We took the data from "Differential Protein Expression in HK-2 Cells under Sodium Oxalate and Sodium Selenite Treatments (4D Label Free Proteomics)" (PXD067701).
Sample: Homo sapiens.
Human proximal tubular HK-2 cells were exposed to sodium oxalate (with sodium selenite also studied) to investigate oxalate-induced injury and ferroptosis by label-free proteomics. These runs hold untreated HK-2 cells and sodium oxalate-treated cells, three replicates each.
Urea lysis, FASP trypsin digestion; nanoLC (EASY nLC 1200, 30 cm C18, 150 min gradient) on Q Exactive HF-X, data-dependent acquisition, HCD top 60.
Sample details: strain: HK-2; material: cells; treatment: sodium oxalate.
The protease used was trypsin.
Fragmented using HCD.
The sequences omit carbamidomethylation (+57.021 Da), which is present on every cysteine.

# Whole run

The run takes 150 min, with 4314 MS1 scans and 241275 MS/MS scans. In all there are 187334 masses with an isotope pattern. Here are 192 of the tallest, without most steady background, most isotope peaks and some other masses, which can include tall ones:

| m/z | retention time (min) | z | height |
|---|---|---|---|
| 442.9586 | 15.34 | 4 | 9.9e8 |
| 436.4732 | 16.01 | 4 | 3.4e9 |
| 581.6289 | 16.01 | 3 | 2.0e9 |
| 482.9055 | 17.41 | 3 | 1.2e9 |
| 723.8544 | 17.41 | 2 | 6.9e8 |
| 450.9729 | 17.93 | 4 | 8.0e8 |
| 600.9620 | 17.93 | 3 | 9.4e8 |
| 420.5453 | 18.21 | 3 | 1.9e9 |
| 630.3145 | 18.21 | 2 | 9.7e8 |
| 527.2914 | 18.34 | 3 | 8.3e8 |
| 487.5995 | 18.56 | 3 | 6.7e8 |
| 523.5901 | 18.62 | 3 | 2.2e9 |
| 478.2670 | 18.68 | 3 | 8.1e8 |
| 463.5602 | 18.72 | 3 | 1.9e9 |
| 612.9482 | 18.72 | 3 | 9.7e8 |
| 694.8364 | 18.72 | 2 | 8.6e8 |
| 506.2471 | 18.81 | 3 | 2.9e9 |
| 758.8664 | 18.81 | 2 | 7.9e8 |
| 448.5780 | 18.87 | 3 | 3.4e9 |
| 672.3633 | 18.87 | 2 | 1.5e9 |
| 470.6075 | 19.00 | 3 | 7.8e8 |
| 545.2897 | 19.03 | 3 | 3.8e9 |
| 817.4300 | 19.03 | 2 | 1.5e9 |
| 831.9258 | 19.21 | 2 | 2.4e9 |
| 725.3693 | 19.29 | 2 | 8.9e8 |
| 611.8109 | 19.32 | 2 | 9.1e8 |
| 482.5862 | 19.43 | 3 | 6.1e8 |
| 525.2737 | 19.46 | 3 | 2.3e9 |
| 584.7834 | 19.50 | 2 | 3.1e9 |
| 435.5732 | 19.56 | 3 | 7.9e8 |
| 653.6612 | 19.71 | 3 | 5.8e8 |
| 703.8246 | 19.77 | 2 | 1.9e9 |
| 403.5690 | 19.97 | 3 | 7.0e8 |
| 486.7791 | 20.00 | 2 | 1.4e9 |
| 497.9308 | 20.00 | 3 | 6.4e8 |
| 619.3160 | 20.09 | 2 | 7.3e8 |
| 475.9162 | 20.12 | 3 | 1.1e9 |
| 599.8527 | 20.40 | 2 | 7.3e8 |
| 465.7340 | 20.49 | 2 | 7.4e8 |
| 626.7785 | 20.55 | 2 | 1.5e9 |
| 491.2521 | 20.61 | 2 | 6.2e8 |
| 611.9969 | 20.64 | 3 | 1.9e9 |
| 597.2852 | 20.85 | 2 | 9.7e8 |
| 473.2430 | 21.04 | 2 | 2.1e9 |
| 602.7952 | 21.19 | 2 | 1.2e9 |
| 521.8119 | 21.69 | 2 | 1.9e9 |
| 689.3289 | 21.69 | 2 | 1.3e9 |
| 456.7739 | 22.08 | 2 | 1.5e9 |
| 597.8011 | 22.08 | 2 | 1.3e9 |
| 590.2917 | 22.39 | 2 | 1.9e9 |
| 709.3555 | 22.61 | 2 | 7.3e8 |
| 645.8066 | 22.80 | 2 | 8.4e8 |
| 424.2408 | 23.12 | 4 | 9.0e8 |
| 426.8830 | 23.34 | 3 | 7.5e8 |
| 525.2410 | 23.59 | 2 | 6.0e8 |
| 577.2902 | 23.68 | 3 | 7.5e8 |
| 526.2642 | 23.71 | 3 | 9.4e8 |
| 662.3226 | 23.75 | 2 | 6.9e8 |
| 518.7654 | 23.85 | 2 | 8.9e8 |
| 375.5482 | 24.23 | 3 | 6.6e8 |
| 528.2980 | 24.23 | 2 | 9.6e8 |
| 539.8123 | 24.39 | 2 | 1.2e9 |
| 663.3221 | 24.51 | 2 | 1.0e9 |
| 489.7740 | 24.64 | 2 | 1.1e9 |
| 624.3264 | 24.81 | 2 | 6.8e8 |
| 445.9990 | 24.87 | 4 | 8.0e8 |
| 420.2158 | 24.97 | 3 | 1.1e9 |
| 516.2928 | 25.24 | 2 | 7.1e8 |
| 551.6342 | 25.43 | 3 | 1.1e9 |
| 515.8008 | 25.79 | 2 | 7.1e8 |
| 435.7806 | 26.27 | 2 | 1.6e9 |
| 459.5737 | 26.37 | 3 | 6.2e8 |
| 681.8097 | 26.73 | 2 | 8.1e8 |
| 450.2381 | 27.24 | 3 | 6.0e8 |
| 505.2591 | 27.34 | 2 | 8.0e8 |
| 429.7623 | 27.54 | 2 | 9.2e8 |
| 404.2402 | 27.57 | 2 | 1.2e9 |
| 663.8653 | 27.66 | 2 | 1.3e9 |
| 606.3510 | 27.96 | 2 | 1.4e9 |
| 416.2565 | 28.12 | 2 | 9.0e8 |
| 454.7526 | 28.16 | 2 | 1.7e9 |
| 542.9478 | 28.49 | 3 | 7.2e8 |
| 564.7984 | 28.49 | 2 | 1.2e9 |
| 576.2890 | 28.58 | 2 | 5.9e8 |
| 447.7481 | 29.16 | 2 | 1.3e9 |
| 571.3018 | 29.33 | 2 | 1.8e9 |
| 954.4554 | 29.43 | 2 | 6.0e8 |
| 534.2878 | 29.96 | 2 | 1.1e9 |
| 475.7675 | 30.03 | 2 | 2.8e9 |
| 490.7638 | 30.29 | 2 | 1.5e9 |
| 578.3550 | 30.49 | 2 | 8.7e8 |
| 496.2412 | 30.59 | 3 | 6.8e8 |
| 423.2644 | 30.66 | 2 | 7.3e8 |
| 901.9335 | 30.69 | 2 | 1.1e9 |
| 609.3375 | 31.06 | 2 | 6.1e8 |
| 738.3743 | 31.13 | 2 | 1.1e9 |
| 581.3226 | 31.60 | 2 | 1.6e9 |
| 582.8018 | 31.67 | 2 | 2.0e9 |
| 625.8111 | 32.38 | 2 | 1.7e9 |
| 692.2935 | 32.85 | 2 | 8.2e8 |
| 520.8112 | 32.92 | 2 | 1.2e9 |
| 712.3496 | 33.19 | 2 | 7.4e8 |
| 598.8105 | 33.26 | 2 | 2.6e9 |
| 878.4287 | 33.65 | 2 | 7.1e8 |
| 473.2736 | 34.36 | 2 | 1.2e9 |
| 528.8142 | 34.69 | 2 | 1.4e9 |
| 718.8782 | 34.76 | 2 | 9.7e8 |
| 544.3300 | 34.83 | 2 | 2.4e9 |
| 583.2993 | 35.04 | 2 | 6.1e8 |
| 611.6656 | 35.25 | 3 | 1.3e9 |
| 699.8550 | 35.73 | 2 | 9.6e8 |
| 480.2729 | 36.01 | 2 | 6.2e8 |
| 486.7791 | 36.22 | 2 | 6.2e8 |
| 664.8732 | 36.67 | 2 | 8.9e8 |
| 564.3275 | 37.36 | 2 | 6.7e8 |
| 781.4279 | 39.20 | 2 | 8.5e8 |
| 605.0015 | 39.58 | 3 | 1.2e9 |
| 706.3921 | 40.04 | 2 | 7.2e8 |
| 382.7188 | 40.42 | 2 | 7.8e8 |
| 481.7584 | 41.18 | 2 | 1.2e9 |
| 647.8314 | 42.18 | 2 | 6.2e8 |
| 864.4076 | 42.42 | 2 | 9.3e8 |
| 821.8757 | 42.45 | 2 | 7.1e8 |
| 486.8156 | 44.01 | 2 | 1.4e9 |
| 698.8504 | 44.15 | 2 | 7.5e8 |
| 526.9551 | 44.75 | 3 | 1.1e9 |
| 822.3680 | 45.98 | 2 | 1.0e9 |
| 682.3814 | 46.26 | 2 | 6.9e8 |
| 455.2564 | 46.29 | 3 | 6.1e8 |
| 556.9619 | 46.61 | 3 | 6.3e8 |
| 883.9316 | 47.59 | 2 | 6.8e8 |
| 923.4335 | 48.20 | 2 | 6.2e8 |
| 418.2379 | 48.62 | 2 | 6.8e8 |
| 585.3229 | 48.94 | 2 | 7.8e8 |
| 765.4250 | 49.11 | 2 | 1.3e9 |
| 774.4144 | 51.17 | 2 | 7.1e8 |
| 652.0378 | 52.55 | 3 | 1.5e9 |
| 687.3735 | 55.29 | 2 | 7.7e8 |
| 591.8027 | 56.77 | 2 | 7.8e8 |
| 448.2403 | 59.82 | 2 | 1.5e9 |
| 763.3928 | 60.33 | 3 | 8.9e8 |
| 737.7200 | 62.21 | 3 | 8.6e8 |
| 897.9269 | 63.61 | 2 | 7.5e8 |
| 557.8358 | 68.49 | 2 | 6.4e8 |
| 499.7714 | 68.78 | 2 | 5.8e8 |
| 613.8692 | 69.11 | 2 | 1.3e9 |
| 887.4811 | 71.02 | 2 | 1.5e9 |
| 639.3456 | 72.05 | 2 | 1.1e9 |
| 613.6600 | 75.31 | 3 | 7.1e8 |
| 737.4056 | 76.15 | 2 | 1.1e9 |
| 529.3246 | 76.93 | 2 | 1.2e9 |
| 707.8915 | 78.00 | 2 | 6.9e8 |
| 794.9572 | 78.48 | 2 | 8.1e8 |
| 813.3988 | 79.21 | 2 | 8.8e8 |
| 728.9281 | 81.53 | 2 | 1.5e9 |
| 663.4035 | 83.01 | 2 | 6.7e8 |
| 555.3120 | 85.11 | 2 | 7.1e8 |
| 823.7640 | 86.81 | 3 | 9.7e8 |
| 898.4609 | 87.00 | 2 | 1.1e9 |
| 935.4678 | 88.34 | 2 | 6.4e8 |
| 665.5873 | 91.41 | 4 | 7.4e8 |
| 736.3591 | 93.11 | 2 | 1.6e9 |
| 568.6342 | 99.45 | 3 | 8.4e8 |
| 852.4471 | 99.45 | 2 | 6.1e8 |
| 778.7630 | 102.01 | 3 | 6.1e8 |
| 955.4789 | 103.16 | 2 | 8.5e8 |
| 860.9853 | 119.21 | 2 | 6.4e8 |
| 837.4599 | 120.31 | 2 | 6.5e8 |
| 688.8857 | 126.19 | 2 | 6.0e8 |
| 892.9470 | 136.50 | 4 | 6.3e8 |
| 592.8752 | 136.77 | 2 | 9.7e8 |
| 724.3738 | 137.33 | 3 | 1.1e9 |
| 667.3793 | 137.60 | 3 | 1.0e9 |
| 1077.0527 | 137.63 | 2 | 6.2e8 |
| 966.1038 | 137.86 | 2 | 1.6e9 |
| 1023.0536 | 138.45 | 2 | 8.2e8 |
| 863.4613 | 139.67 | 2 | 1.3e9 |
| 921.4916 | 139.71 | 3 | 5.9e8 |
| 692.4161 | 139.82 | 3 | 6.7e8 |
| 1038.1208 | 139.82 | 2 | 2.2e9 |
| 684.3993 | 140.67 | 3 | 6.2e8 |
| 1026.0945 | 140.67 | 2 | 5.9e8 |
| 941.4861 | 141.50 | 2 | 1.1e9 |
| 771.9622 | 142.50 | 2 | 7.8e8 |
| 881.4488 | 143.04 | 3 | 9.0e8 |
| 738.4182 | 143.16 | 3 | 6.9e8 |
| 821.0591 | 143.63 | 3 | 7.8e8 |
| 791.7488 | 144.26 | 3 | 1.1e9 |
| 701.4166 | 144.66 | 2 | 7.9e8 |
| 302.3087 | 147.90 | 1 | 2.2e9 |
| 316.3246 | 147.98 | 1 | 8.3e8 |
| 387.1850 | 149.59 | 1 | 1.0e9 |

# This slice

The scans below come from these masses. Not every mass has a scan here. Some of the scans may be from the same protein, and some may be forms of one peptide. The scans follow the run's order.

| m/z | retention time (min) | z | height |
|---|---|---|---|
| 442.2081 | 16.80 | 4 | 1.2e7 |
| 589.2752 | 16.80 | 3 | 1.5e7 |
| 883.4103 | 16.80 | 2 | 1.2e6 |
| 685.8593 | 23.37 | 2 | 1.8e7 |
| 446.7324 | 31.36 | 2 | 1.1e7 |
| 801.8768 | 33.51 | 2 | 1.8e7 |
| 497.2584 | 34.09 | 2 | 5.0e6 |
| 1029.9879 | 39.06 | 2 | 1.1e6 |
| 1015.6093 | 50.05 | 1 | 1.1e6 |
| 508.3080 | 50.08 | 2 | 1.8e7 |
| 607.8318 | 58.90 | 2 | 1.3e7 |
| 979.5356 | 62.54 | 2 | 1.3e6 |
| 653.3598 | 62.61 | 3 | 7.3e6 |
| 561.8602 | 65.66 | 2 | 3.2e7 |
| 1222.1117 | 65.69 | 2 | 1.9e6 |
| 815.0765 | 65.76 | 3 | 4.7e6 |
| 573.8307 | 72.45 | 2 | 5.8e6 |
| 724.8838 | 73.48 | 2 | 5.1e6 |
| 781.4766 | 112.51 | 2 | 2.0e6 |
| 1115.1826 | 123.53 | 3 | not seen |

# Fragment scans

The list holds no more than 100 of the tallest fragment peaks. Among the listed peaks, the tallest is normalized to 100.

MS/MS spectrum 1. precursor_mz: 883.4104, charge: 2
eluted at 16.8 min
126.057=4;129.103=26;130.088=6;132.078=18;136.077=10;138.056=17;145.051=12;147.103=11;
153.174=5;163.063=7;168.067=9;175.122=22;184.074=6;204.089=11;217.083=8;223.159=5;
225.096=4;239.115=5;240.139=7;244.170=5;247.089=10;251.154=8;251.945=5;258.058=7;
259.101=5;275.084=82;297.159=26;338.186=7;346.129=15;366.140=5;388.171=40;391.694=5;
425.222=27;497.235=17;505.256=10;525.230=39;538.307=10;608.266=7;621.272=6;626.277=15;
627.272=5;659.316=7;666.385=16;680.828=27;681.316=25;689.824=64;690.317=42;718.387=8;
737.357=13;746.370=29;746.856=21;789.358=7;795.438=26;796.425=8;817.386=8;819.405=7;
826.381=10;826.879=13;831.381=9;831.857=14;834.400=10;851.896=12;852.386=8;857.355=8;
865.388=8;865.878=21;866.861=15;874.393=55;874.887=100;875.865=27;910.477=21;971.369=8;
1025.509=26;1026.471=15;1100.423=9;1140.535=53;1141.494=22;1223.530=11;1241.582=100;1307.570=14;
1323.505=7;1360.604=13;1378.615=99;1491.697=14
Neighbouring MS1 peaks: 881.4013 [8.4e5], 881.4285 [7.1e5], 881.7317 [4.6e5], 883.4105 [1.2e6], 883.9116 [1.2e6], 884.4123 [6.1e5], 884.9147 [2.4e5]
Putative IDs: {"NCIHTDDDEKISYR": "secure, 99%"}
From: Sulfide:quinone oxidoreductase, mitochondrial (SQOR, Q9Y6N5)
Peak labels: y10 1241.582, p-NH3 2+ 874.887, b2 275.084, y11 2+ 689.824, p-H2O 2+ 874.393, y9 1140.535, b3 388.171, b4 525.230, y12 2+ 746.370, y3 425.222, y11-H2O 2+ 680.828, y6 795.438, y8 1025.509, y11-NH3 2+ 681.316, y1 175.122, y7 910.477, a4 497.235, b5 626.277, y12-H2O 2+ 737.357, y13 2+ iso1 826.879, y13 2+ 826.381, a2 247.089, y4 538.307, immonium Y 136.077, b9 1100.423, internal-TD 217.083, b8 971.369, internal-IH 251.154, y13-H2O 2+ 817.386, b2-NH3 258.058, b5-H2O 608.266, y2 338.186, internal-IH-CO 223.159

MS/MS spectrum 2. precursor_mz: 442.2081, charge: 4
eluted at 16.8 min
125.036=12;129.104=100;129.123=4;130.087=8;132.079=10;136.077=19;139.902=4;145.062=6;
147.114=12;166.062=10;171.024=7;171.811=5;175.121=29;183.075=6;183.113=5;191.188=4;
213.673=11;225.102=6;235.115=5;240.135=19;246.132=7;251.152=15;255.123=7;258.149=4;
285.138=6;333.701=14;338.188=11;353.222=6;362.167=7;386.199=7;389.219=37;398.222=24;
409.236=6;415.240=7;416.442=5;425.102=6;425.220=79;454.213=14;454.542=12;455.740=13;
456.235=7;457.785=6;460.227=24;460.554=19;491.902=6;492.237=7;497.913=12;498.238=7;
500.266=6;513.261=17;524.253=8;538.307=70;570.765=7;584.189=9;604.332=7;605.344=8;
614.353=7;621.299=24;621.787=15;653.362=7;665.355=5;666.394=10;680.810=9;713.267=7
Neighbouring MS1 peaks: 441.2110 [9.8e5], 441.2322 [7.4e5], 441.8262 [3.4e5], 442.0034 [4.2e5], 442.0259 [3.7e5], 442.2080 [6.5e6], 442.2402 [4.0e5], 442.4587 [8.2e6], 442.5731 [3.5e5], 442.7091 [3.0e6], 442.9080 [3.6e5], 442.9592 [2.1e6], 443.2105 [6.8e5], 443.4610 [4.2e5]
Same neutral mass as scan 1, in a different charge state and at about the same time. Recurring here: that scan's y1, y2, y3 and y4.
Putative IDs: {"NCIHTDDDEKISYR": "secure, 99%"}
From: Sulfide:quinone oxidoreductase, mitochondrial (SQOR, Q9Y6N5)
Peak labels: y3 425.220, y4 538.307, y6-H2O 2+ 389.219, y1 175.121, y6 2+ 398.222, y10 2+ 621.299, immonium Y 136.077, y8 2+ 513.261, y5 2+ 333.701, y7 2+ 455.740, y12 3+ 497.913, y2 338.188, y5 666.394, y11-H2O 2+ 680.810, y9 2+ 570.765

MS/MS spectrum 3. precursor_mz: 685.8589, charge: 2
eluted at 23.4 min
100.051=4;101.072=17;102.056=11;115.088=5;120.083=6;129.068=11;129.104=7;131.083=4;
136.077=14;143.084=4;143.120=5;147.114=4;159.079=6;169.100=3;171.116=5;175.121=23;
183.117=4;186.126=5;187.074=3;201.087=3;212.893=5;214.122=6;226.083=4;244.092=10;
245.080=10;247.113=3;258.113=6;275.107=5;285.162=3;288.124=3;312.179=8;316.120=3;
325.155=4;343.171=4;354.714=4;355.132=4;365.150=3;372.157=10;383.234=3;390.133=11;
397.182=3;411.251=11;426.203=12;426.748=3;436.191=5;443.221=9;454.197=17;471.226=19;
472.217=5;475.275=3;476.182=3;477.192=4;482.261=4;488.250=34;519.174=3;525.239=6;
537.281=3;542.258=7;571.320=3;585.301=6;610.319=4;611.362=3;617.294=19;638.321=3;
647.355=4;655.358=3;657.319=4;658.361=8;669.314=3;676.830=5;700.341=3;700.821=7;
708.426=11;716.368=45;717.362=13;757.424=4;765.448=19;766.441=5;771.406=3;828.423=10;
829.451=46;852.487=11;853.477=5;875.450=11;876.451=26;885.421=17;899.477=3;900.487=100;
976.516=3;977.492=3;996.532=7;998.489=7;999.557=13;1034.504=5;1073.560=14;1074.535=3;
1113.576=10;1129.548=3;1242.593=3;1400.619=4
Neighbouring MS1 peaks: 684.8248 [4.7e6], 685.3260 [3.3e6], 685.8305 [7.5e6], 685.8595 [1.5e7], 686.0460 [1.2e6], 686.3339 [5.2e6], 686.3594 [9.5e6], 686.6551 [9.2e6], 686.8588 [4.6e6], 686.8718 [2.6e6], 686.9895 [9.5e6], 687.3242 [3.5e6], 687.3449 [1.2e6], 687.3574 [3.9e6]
Putative IDs: {"GAENVAIVEPSER": "secure, 99%"}
From: Sulfide:quinone oxidoreductase, mitochondrial (SQOR, Q9Y6N5)
Peak labels: y8 900.487, y7 829.451, y6 716.368, y4 488.250, y1 175.121, y5 617.294, b5 471.226, b5-NH3 454.197, a2 101.072, y9 999.557, immonium E 102.056, b2 129.068, b4 372.157, b6 542.258, b6-NH3 525.239, b3 258.113, internal-NV 214.122, internal-NV-CO 186.126, internal-VA 171.116, internal-VA-CO 143.120, b4-NH3 355.132, internal-NVA 285.162, b7-NH3 638.321, b7 655.358, internal-AE 201.087

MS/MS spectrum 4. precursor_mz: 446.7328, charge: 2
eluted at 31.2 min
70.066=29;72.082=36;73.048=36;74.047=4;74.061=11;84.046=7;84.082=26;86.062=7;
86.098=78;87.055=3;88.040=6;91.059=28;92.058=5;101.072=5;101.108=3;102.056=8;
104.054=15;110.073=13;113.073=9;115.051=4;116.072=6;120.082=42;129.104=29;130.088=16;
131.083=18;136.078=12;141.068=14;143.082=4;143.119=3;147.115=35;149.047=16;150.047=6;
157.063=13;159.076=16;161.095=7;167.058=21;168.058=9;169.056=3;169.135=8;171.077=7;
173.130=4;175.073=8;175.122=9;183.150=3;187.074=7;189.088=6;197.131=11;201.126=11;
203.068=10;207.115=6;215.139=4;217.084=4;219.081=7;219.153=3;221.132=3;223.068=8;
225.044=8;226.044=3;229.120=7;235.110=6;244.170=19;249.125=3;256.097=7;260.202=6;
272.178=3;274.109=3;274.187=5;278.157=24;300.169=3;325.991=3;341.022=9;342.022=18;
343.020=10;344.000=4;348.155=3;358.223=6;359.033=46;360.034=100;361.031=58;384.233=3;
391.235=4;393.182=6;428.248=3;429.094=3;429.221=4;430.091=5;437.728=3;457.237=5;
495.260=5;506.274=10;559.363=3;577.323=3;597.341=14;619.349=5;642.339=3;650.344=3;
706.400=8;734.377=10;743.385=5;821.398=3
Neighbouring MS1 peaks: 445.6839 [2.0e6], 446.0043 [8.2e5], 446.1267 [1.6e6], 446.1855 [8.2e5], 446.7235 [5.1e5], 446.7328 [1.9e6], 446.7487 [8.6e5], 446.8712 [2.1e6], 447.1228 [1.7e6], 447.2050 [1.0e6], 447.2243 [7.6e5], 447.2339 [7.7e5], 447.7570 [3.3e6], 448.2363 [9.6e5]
Putative IDs: {"GTDILDMK": "secure, 99%"}
From: Transmembrane emp24 domain-containing protein 5 (TMED5, Q9Y3A6)
Peak labels: immonium L/I 86.098, y1 147.115, y1-H2O 129.104, immonium K-NH3 84.082, y2 278.157, a2 131.083, b2 159.076, y1-NH3 130.088, immonium M 104.054, b2-H2O 141.068, immonium T 74.061, y4 506.274, y6 734.377, b3-H2O 256.097, y3 393.182, immonium D 88.040, y5 619.349, immonium K 101.108, p-H2O 2+ 437.728, b3 274.109

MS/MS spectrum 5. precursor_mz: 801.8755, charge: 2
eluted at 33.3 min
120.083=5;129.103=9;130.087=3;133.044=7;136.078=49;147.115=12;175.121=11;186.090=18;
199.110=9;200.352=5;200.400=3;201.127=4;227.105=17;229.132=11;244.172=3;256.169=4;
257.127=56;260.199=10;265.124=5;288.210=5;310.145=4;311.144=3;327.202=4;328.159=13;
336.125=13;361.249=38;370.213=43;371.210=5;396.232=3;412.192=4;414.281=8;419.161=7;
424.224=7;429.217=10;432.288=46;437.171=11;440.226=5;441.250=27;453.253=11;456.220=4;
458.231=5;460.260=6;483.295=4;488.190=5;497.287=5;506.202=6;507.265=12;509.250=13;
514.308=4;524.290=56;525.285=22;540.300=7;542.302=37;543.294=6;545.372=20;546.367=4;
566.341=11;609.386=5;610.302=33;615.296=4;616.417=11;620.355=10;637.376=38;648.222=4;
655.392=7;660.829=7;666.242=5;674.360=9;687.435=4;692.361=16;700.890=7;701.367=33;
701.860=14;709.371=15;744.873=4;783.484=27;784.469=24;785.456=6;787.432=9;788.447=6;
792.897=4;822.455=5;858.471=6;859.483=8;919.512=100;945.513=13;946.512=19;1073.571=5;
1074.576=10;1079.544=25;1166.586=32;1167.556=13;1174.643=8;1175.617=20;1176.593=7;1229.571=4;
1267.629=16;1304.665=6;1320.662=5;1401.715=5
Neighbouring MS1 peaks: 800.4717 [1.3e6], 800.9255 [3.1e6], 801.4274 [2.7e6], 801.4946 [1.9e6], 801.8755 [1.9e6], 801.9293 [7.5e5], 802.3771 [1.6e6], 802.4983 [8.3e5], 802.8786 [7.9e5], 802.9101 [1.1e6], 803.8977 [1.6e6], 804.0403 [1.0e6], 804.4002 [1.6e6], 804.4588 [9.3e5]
Putative IDs: {"DGYTSCPLVTGYNR": "secure, 99%"}
From: Sulfide:quinone oxidoreductase, mitochondrial (SQOR, Q9Y6N5)
Peak labels: y8 919.512, immonium Y 136.078, y5 610.302, y10 1166.586, y9 1079.544, y11 1267.629, y6 709.371, y4 509.250, b3 336.125, y1 175.121, b4 437.171, b4-H2O 419.161, immonium C(cam) 133.044, y8 2+ 460.260, y7 822.455

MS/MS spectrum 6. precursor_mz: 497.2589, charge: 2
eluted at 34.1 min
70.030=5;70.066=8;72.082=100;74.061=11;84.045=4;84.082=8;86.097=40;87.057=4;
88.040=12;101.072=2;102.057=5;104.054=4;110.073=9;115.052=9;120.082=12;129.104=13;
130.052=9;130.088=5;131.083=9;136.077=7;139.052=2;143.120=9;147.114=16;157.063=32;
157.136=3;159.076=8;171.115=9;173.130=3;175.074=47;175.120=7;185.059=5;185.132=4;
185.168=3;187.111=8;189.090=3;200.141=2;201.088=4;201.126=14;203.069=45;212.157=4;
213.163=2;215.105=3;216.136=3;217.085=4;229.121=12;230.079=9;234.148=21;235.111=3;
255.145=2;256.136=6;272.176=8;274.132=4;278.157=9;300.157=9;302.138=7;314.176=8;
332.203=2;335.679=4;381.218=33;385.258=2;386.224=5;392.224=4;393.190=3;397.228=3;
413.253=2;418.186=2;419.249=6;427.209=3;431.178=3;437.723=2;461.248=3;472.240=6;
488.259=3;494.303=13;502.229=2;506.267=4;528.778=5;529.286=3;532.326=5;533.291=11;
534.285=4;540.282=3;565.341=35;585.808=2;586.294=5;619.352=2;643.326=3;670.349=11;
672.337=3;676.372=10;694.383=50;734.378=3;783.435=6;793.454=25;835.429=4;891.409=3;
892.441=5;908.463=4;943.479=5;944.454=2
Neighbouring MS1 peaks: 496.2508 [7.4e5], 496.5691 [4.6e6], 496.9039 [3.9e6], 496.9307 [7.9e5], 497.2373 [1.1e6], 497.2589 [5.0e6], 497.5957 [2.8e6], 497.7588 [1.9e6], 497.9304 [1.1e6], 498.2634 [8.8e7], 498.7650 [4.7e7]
Compared with scan 4, this peptide measures about 101.05 Da heavier. Recurring here: scan 4's y1, y2, y4, y5 and y6.
Putative IDs: {"TGTDILDMK": "probable, 90%"}
From: Transmembrane emp24 domain-containing protein 5 (TMED5, Q9Y3A6)
Peak labels: immonium L/I 86.097, y1 147.114, y1-H2O 129.104, immonium D 88.040, a1 74.061, a2 131.083, y2 278.157, immonium K-NH3 84.082, b2 159.076, y1-NH3 130.088, y8 892.441, y4 506.267, immonium M 104.054, y7 835.429, y6 734.378, y4-H2O 488.259, y5 619.352, y8-H2O 2+ 437.723

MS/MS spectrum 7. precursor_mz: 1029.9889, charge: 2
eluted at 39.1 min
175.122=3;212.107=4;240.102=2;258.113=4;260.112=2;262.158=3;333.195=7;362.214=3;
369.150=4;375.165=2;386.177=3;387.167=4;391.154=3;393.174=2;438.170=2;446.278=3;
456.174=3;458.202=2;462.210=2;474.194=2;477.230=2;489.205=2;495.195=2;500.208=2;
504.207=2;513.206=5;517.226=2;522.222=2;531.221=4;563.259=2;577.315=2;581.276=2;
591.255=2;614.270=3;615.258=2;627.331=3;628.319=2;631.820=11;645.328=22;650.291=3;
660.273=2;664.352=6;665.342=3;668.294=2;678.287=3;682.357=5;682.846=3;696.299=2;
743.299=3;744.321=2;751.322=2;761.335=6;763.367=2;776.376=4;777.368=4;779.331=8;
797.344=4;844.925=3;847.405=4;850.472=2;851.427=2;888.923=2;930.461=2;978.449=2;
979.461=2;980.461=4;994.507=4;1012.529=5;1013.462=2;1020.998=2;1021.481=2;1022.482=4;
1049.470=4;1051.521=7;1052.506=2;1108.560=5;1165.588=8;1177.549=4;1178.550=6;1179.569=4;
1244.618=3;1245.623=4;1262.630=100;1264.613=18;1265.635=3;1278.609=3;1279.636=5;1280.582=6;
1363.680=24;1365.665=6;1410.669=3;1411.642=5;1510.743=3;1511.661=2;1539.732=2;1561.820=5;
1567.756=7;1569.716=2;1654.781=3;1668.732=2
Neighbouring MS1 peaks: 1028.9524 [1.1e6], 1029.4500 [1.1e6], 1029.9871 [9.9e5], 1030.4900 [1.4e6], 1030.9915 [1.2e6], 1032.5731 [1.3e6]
Putative IDs: {"ESSTSGFTPGGGGSSVSMIASR": "secure, 99%"}
From: Nuclear autoantigenic sperm protein (NASP, P49321)
Peak labels: y14 1262.630, y15 1363.680, y14 2+ 631.820, y13 1165.588, b8-H2O 779.331, y17 1567.756, y11 1051.521, y3 333.195, y6 664.352, y15 2+ 682.357, y12 1108.560, b8 797.344, internal-PGG 212.107, y14-NH3 1245.623, y10 994.507, b7-H2O 678.287, y1 175.122, y16 1510.743, y18 1654.781, y2 262.158, y14-H2O 1244.618, y4 446.278, p-H2O 2+ 1020.998, p-NH3 2+ 1021.481, a7 668.294, b7 696.299, b5-H2O 474.194, y5 577.315

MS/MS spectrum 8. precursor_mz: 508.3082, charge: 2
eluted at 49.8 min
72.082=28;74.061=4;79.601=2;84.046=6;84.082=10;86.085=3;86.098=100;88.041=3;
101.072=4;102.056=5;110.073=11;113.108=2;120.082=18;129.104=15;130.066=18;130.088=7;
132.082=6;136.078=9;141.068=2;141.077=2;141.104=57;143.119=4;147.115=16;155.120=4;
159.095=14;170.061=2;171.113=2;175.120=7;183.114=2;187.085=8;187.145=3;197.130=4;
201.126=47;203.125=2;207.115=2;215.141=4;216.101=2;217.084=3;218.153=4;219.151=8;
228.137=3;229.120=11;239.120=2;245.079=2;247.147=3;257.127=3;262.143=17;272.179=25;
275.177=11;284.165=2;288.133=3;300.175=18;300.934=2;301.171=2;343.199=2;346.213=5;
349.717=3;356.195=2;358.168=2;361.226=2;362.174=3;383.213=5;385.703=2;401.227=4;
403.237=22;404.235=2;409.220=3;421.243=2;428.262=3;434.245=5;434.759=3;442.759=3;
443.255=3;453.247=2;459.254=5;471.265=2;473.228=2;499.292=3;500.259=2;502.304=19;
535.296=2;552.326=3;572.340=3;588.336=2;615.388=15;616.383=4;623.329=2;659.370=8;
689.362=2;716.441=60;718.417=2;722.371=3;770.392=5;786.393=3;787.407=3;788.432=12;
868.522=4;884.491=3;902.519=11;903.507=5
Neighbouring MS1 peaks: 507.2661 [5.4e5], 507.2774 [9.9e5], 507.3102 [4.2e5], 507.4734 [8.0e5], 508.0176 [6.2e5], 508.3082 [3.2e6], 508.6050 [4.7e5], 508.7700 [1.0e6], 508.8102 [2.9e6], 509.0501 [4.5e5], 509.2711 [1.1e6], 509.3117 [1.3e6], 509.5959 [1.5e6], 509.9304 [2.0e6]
Putative IDs: {"IWTLVGAGAK": "secure, 99%"}
From: Sulfide:quinone oxidoreductase, mitochondrial (SQOR, Q9Y6N5)
Peak labels: immonium L/I 86.098, y8 716.441, y2-NH3 201.126, immonium V 72.082, a2 272.179, y5 403.237, y6 502.304, b2 300.175, y1 147.115, y1-H2O 129.104, y7 615.388, immonium W 159.095, y9 902.519, y3 275.177, immonium K-NH3 84.082, y1-NH3 130.088, y4 346.213, b3-H2O 383.213, internal-TL-H2O 197.130, immonium T 74.061, internal-TL 215.141, b3 401.227, y2 218.153, internal-GAGA 257.127, y8-H2O 2+ 349.717, y9-NH3 2+ 443.255, y9-H2O 2+ 442.759, internal-VGA 228.137, internal-TL-CO 187.145

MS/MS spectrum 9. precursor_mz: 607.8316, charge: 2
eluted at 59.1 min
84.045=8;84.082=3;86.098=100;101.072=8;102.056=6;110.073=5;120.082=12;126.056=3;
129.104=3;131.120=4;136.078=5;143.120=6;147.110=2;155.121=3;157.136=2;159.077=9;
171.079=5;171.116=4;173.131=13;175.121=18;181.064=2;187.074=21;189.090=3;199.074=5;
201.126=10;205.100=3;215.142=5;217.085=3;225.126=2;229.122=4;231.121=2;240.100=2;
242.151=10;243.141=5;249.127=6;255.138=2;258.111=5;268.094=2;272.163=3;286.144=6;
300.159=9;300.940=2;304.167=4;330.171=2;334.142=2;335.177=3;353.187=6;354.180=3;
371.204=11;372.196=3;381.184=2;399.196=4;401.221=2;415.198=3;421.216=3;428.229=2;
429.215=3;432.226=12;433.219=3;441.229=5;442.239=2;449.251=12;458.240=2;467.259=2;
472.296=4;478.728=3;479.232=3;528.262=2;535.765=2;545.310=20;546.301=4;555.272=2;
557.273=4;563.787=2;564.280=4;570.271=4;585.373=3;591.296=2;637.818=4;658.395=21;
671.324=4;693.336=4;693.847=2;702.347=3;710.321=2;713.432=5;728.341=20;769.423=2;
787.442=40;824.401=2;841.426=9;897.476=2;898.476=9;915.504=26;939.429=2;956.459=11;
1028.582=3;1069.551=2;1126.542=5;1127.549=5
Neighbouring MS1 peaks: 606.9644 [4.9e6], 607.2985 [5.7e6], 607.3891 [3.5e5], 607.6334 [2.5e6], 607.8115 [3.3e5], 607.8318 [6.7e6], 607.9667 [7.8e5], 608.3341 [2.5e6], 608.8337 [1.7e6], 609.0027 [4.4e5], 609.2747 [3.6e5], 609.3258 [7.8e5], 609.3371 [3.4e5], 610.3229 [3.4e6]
Putative IDs: {"DALQEIIQER": "secure, 99%"}
From: Sulfide:quinone oxidoreductase, mitochondrial (SQOR, Q9Y6N5)
Peak labels: immonium L/I 86.098, y6 787.442, y7 915.504, b2 187.074, y5 658.395, y4 545.310, y1 175.121, y3 432.226, y7-H2O 2+ 449.251, internal-LQ 242.151, a2 159.077, y7-NH3 898.476, b3 300.159, immonium Q 101.072, immonium E-H2O 84.045, immonium E 102.056, internal-QE 258.111, y2 304.167, b5 557.273, y3-NH3 415.198, a3 272.163, y8 1028.582, internal-QE-H2O 240.100, y6-H2O 769.423

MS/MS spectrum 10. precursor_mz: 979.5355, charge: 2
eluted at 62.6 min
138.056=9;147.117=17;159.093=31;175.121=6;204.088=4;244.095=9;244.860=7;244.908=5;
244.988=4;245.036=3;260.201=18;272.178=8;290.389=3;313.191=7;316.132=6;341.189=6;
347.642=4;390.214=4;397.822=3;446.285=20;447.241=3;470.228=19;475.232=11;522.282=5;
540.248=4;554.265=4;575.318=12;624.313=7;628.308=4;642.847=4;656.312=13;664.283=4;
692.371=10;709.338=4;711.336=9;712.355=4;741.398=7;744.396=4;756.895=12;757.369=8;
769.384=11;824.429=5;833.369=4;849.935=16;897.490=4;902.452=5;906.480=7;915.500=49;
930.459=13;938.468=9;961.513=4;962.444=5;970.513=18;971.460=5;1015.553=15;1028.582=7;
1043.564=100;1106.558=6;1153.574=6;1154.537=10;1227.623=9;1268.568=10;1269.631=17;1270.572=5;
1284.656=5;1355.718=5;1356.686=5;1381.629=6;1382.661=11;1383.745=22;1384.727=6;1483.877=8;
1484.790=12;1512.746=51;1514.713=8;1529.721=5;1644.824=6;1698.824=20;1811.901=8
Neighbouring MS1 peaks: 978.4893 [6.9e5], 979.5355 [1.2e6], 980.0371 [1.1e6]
Putative IDs: {"SSSGRPTASVIPSGVEWIK": "secure, 99%"}
From: Sulfide:quinone oxidoreductase, mitochondrial (SQOR, Q9Y6N5)
Peak labels: b11 1043.564, b16 1512.746, y8 915.500, immonium W 159.093, b15 1383.745, b17 1698.824, y3 446.285, internal-PSGVE 470.228, y2 260.201, p-H2O 2+ 970.513, y1 147.117, b17 2+ 849.935, b10 930.459, b7-NH3 656.312, b16 2+ 756.895, a16 1484.790, y4 575.318, b5 475.232, b15 2+ 692.371, b13 1227.623, b3-H2O 244.095, b18 1811.901, b18 2+ 906.480, y9 1028.582, internal-EW 316.132, b14 1284.656, b11 2+ 522.282, b6-H2O 554.265, y8-H2O 897.490, b14 2+ 642.847

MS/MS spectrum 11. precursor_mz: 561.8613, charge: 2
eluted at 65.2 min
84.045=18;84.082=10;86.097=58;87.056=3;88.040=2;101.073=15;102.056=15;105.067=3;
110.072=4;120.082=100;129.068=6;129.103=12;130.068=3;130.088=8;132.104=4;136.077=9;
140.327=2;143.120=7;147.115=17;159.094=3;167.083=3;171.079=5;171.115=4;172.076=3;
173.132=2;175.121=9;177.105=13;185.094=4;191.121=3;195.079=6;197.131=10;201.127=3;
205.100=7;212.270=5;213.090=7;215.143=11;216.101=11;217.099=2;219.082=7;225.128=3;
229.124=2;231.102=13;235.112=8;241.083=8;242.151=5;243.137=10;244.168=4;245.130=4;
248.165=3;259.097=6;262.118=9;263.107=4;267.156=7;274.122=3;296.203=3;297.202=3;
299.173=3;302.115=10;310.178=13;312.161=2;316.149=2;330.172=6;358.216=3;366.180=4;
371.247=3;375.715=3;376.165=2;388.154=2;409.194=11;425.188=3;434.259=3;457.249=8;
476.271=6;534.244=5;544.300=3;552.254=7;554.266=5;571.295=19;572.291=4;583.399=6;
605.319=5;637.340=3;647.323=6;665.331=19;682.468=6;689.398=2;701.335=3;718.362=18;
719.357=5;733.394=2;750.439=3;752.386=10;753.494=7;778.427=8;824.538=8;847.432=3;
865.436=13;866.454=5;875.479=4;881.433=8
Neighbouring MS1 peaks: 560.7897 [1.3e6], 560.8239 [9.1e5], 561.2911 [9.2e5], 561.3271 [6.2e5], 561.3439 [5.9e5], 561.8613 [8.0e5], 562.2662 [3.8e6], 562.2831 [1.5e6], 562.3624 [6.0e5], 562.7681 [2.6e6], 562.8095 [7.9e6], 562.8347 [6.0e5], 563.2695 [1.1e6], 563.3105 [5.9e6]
Putative IDs: {"GLQAAVVLPVR": "favoured, 65%", "something else": "outside chance, 35%"}
From: Protein O-glucosyltransferase 3 (POGLUT3, Q7Z4H8), if the peptide is right
Peak labels: immonium L/I 86.097, immonium Q-NH3 84.045, immonium Q 101.073, y1 175.121, y8 824.538, a2 143.120, y7 753.494, y5 583.399, y6 682.468, b2 171.115, b3 299.173, y3 371.247

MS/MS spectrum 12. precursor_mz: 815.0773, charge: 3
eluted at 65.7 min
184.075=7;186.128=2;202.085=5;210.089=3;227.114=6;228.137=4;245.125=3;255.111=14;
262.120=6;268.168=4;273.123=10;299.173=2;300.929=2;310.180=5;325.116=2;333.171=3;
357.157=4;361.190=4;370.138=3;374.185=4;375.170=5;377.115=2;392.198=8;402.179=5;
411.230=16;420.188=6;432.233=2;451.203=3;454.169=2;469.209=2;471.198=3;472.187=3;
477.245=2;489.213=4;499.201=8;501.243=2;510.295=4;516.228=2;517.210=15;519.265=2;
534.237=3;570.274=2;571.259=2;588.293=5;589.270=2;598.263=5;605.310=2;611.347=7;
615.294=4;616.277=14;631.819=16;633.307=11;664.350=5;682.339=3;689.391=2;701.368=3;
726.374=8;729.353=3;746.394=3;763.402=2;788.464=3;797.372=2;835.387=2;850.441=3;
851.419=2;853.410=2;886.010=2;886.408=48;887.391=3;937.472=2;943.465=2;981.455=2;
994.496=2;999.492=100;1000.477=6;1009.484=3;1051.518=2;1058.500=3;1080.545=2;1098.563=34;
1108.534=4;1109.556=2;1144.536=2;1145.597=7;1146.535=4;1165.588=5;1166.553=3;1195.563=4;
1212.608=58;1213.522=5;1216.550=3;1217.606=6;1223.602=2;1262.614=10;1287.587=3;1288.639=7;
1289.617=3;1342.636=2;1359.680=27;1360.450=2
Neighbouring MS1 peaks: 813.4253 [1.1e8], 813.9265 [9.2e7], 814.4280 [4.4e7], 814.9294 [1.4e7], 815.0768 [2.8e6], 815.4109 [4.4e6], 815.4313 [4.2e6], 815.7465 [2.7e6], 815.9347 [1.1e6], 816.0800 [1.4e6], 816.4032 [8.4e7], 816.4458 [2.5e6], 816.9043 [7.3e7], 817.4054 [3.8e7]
Against scan 7, the neutral mass is about 384.25 Da heavier. Recurring here: scan 7's y6, y10, y11, y14 and y14 2+.
Putative IDs: {"ATLVESSTSGFTPGGGGSSVSMIASR": "probable, 90%"}
From: Nuclear autoantigenic sperm protein (NASP, P49321)
Peak labels: y14 2+ 631.819, y14 1262.614, y6 664.350, b3-H2O 268.168, y12 1108.534, y2-NH3 245.125, y8 850.441, y15 2+ 682.339, y7-NH3 746.394, y7 763.402, y11 1051.518, y9 937.472, y10 994.496

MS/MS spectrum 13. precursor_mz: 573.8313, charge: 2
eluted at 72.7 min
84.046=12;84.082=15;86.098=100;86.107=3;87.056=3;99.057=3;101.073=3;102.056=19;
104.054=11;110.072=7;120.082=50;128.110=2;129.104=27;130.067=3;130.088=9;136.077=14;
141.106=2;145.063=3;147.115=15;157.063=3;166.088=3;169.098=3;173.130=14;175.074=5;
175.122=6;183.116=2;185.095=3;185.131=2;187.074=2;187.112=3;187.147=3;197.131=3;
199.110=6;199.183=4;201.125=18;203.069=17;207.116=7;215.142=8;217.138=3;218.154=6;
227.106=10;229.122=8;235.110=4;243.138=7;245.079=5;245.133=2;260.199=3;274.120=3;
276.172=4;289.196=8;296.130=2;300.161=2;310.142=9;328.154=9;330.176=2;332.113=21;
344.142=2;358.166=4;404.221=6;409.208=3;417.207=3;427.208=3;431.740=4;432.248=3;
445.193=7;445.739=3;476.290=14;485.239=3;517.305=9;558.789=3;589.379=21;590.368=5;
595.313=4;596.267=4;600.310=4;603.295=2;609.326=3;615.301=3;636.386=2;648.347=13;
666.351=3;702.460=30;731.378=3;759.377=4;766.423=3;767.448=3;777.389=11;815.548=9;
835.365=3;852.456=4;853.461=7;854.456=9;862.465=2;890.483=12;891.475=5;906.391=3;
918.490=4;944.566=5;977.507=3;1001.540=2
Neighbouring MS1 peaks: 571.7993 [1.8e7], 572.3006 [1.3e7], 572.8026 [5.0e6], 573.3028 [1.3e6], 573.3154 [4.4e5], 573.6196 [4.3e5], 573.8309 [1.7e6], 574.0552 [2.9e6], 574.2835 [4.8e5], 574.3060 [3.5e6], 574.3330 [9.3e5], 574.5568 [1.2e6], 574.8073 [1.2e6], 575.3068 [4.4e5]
Putative IDs: {"SDEILLSLTR": "secure, 99%"}
From: Protein O-glucosyltransferase 3 (POGLUT3, Q7Z4H8)
Peak labels: immonium L/I 86.098, y6 702.460, b3 332.113, y5 589.379, immonium E 102.056, b2 203.069, y4 476.290, immonium E-H2O 84.046, y7 815.548, y1 175.122, a2 175.074, y2 276.172, internal-DEI 358.166

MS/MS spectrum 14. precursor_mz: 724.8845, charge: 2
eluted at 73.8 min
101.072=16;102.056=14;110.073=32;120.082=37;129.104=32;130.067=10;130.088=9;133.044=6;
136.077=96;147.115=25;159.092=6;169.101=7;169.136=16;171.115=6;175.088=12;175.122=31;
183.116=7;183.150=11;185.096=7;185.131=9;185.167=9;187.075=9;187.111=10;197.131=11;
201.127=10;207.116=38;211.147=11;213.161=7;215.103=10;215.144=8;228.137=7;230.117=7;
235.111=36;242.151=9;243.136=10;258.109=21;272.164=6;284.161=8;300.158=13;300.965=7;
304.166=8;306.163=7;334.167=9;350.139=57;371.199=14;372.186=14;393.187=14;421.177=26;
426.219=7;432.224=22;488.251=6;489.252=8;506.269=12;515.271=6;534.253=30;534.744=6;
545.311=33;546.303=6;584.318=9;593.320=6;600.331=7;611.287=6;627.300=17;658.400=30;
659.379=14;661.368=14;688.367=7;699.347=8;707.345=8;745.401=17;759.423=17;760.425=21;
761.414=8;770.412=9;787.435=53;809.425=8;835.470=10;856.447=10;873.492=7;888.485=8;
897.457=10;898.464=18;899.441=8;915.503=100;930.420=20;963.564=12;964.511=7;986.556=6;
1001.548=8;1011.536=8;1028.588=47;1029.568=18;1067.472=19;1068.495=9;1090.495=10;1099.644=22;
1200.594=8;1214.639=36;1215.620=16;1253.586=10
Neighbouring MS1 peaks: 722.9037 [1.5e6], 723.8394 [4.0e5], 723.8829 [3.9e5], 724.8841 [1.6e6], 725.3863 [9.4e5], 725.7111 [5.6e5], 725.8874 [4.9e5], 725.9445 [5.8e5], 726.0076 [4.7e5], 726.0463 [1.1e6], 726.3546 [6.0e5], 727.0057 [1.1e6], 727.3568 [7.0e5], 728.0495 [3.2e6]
Compared with scan 9, this peptide measures about 234.11 Da heavier. Shared peaks include scan 9's y1, y2, y3, y4, y5, y6, y7 and y8. Shifted by that mass: scan 9's b2 to 421.177 (b4 here).
Putative IDs: {"YADALQEIIQER": "secure, 99%"}
From: Sulfide:quinone oxidoreductase, mitochondrial (SQOR, Q9Y6N5)
Peak labels: y7 915.503, immonium Y 136.077, b3 350.139, y6 787.435, y8 1028.588, a2 207.116, b2 235.111, y4 545.311, y1 175.122, y5 658.400, b4 421.177, y3 432.224, immonium Q 101.072, immonium E 102.056, internal-LQE 371.199, internal-DAL 300.158, internal-EI 243.136, internal-AL 185.131, internal-LQ 242.151, y6-NH3 770.412, internal-AD 187.075, internal-EI-CO 215.144, y2 304.166

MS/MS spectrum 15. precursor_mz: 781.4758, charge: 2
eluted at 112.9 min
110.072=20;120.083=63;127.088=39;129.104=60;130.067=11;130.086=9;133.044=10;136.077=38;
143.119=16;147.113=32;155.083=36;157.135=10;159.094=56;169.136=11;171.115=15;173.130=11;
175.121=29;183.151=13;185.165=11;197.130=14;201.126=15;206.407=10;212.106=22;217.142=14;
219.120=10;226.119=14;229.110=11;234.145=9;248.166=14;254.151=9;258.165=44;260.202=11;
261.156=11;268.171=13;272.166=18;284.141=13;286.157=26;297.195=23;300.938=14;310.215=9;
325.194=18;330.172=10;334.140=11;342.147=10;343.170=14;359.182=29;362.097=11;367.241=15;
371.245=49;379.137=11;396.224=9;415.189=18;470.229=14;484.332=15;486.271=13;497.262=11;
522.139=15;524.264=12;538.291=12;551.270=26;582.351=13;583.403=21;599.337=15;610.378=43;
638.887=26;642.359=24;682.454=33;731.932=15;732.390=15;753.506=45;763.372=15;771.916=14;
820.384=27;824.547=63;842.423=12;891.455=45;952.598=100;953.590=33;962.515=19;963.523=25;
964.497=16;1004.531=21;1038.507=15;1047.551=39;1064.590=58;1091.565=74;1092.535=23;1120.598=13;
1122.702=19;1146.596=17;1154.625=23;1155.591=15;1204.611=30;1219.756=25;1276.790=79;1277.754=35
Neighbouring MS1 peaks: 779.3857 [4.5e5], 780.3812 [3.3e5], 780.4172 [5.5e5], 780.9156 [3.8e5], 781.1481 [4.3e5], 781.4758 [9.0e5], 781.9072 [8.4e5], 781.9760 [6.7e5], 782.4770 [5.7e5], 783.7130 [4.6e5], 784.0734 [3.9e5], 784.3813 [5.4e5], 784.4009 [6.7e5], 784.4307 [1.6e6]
Putative IDs: {"VWGPGLQAAVVLPVR": "secure, 99%"}
From: Protein O-glucosyltransferase 3 (POGLUT3, Q7Z4H8)
Peak labels: y9 952.598, y13 1276.790, y8 824.547, immonium W 159.094, y3 371.245, y7 753.506, a2 258.165, y12 2+ 610.378, y6 682.454, y1 175.121, b2 286.157, y13 2+ 638.887, y12 1219.756, internal-GPG 212.106, y5 583.403, b10-NH3 962.515, y11 1122.702, y14 2+ 731.932, y4 484.332, b3 343.170, b5 497.262, internal-PGLQ 396.224, internal-VLP 310.215

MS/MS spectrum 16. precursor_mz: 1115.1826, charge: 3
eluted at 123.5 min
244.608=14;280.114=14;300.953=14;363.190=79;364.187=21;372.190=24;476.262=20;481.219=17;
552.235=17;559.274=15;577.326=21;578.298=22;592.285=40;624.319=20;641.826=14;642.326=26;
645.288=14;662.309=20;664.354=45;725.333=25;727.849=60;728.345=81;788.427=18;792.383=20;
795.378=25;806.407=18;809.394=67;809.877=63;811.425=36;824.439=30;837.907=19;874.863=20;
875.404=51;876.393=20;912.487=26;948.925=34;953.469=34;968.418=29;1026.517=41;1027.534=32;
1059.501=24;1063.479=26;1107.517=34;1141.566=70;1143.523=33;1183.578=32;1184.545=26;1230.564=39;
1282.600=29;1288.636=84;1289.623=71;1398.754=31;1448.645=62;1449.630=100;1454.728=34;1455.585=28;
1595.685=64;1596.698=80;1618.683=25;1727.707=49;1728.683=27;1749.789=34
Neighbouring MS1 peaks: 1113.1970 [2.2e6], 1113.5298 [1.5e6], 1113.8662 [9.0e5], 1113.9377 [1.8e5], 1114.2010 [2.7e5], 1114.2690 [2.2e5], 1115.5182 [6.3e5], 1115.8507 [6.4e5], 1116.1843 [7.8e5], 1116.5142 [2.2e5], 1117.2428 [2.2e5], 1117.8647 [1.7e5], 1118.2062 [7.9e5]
Putative IDs: {"KSDGVHTVETEVGDYMFCFDNTFSTISEK": "secure, 99%"}
From: Transmembrane emp24 domain-containing protein 5 (TMED5, Q9Y3A6)
Peak labels: y11 1288.636, b14 2+ iso1 728.345, y13 iso1 1596.698, y3 363.190, y10 1141.566, b15 2+ 809.394, y13 1595.685, y12 1448.645, b14 2+ 727.849, y6 664.354, y9 1026.517, b11 2+ 592.285, y7 811.425, b9 953.469, b11 1183.578, b8 824.439, y8 912.487, y5 577.326, y4 476.262, b6 624.319, b8-H2O 806.407, b12 2+ 641.826

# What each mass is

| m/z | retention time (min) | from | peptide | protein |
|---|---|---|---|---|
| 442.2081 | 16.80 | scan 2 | NCIHTDDDEKISYR | SQOR |
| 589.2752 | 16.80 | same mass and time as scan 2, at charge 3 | NCIHTDDDEKISYR | SQOR |
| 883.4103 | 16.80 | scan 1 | NCIHTDDDEKISYR | SQOR |
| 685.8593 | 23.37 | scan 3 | GAENVAIVEPSER | SQOR |
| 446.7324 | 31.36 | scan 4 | GTDILDMK | TMED5 |
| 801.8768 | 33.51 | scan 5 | DGYTSCPLVTGYNR | SQOR |
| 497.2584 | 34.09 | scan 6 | TGTDILDMK | TMED5 |
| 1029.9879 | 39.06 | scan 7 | ESSTSGFTPGGGGSSVSMIASR | NASP |
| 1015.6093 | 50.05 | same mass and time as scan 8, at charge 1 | IWTLVGAGAK | SQOR |
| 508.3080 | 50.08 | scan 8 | IWTLVGAGAK | SQOR |
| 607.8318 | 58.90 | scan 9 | DALQEIIQER | SQOR |
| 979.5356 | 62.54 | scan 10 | SSSGRPTASVIPSGVEWIK | SQOR |
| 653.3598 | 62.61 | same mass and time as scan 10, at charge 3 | SSSGRPTASVIPSGVEWIK | SQOR |
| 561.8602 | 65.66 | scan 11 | GLQAAVVLPVR (uncertain) | POGLUT3, if the peptide is right |
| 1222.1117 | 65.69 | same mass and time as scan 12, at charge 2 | ATLVESSTSGFTPGGGGSSVSMIASR | NASP |
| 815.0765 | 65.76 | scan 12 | ATLVESSTSGFTPGGGGSSVSMIASR | NASP |
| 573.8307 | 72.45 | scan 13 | SDEILLSLTR | POGLUT3 |
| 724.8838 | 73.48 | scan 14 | YADALQEIIQER | SQOR |
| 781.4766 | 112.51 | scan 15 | VWGPGLQAAVVLPVR | POGLUT3 |
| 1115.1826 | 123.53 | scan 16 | KSDGVHTVETEVGDYMFCFDNTFSTISEK | TMED5 |

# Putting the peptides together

- Scans 1, 2, 3, 5, 8, 9, 10 and 14: 7 peptides of Sulfide:quinone oxidoreductase, mitochondrial (SQOR, Q9Y6N5). These scans cover residues 67-79, 85-94, 97-115, 126-139, 242-253 and 374-387 of its 450 residues.
- Scans 4, 6 and 16: 3 peptides of Transmembrane emp24 domain-containing protein 5 (TMED5, Q9Y3A6). These scans cover residues 90-118 and 144-152 of its 229 residues.
- Scans 7 and 12: 2 peptides of Nuclear autoantigenic sperm protein (NASP, P49321). These scans cover residues 672-697 of its 788 residues.
- Scans 13 and 15: 2 peptides of Protein O-glucosyltransferase 3 (POGLUT3, Q7Z4H8). These scans cover residues 34-48 and 218-227 of its 507 residues. Scan 11 may belong here too.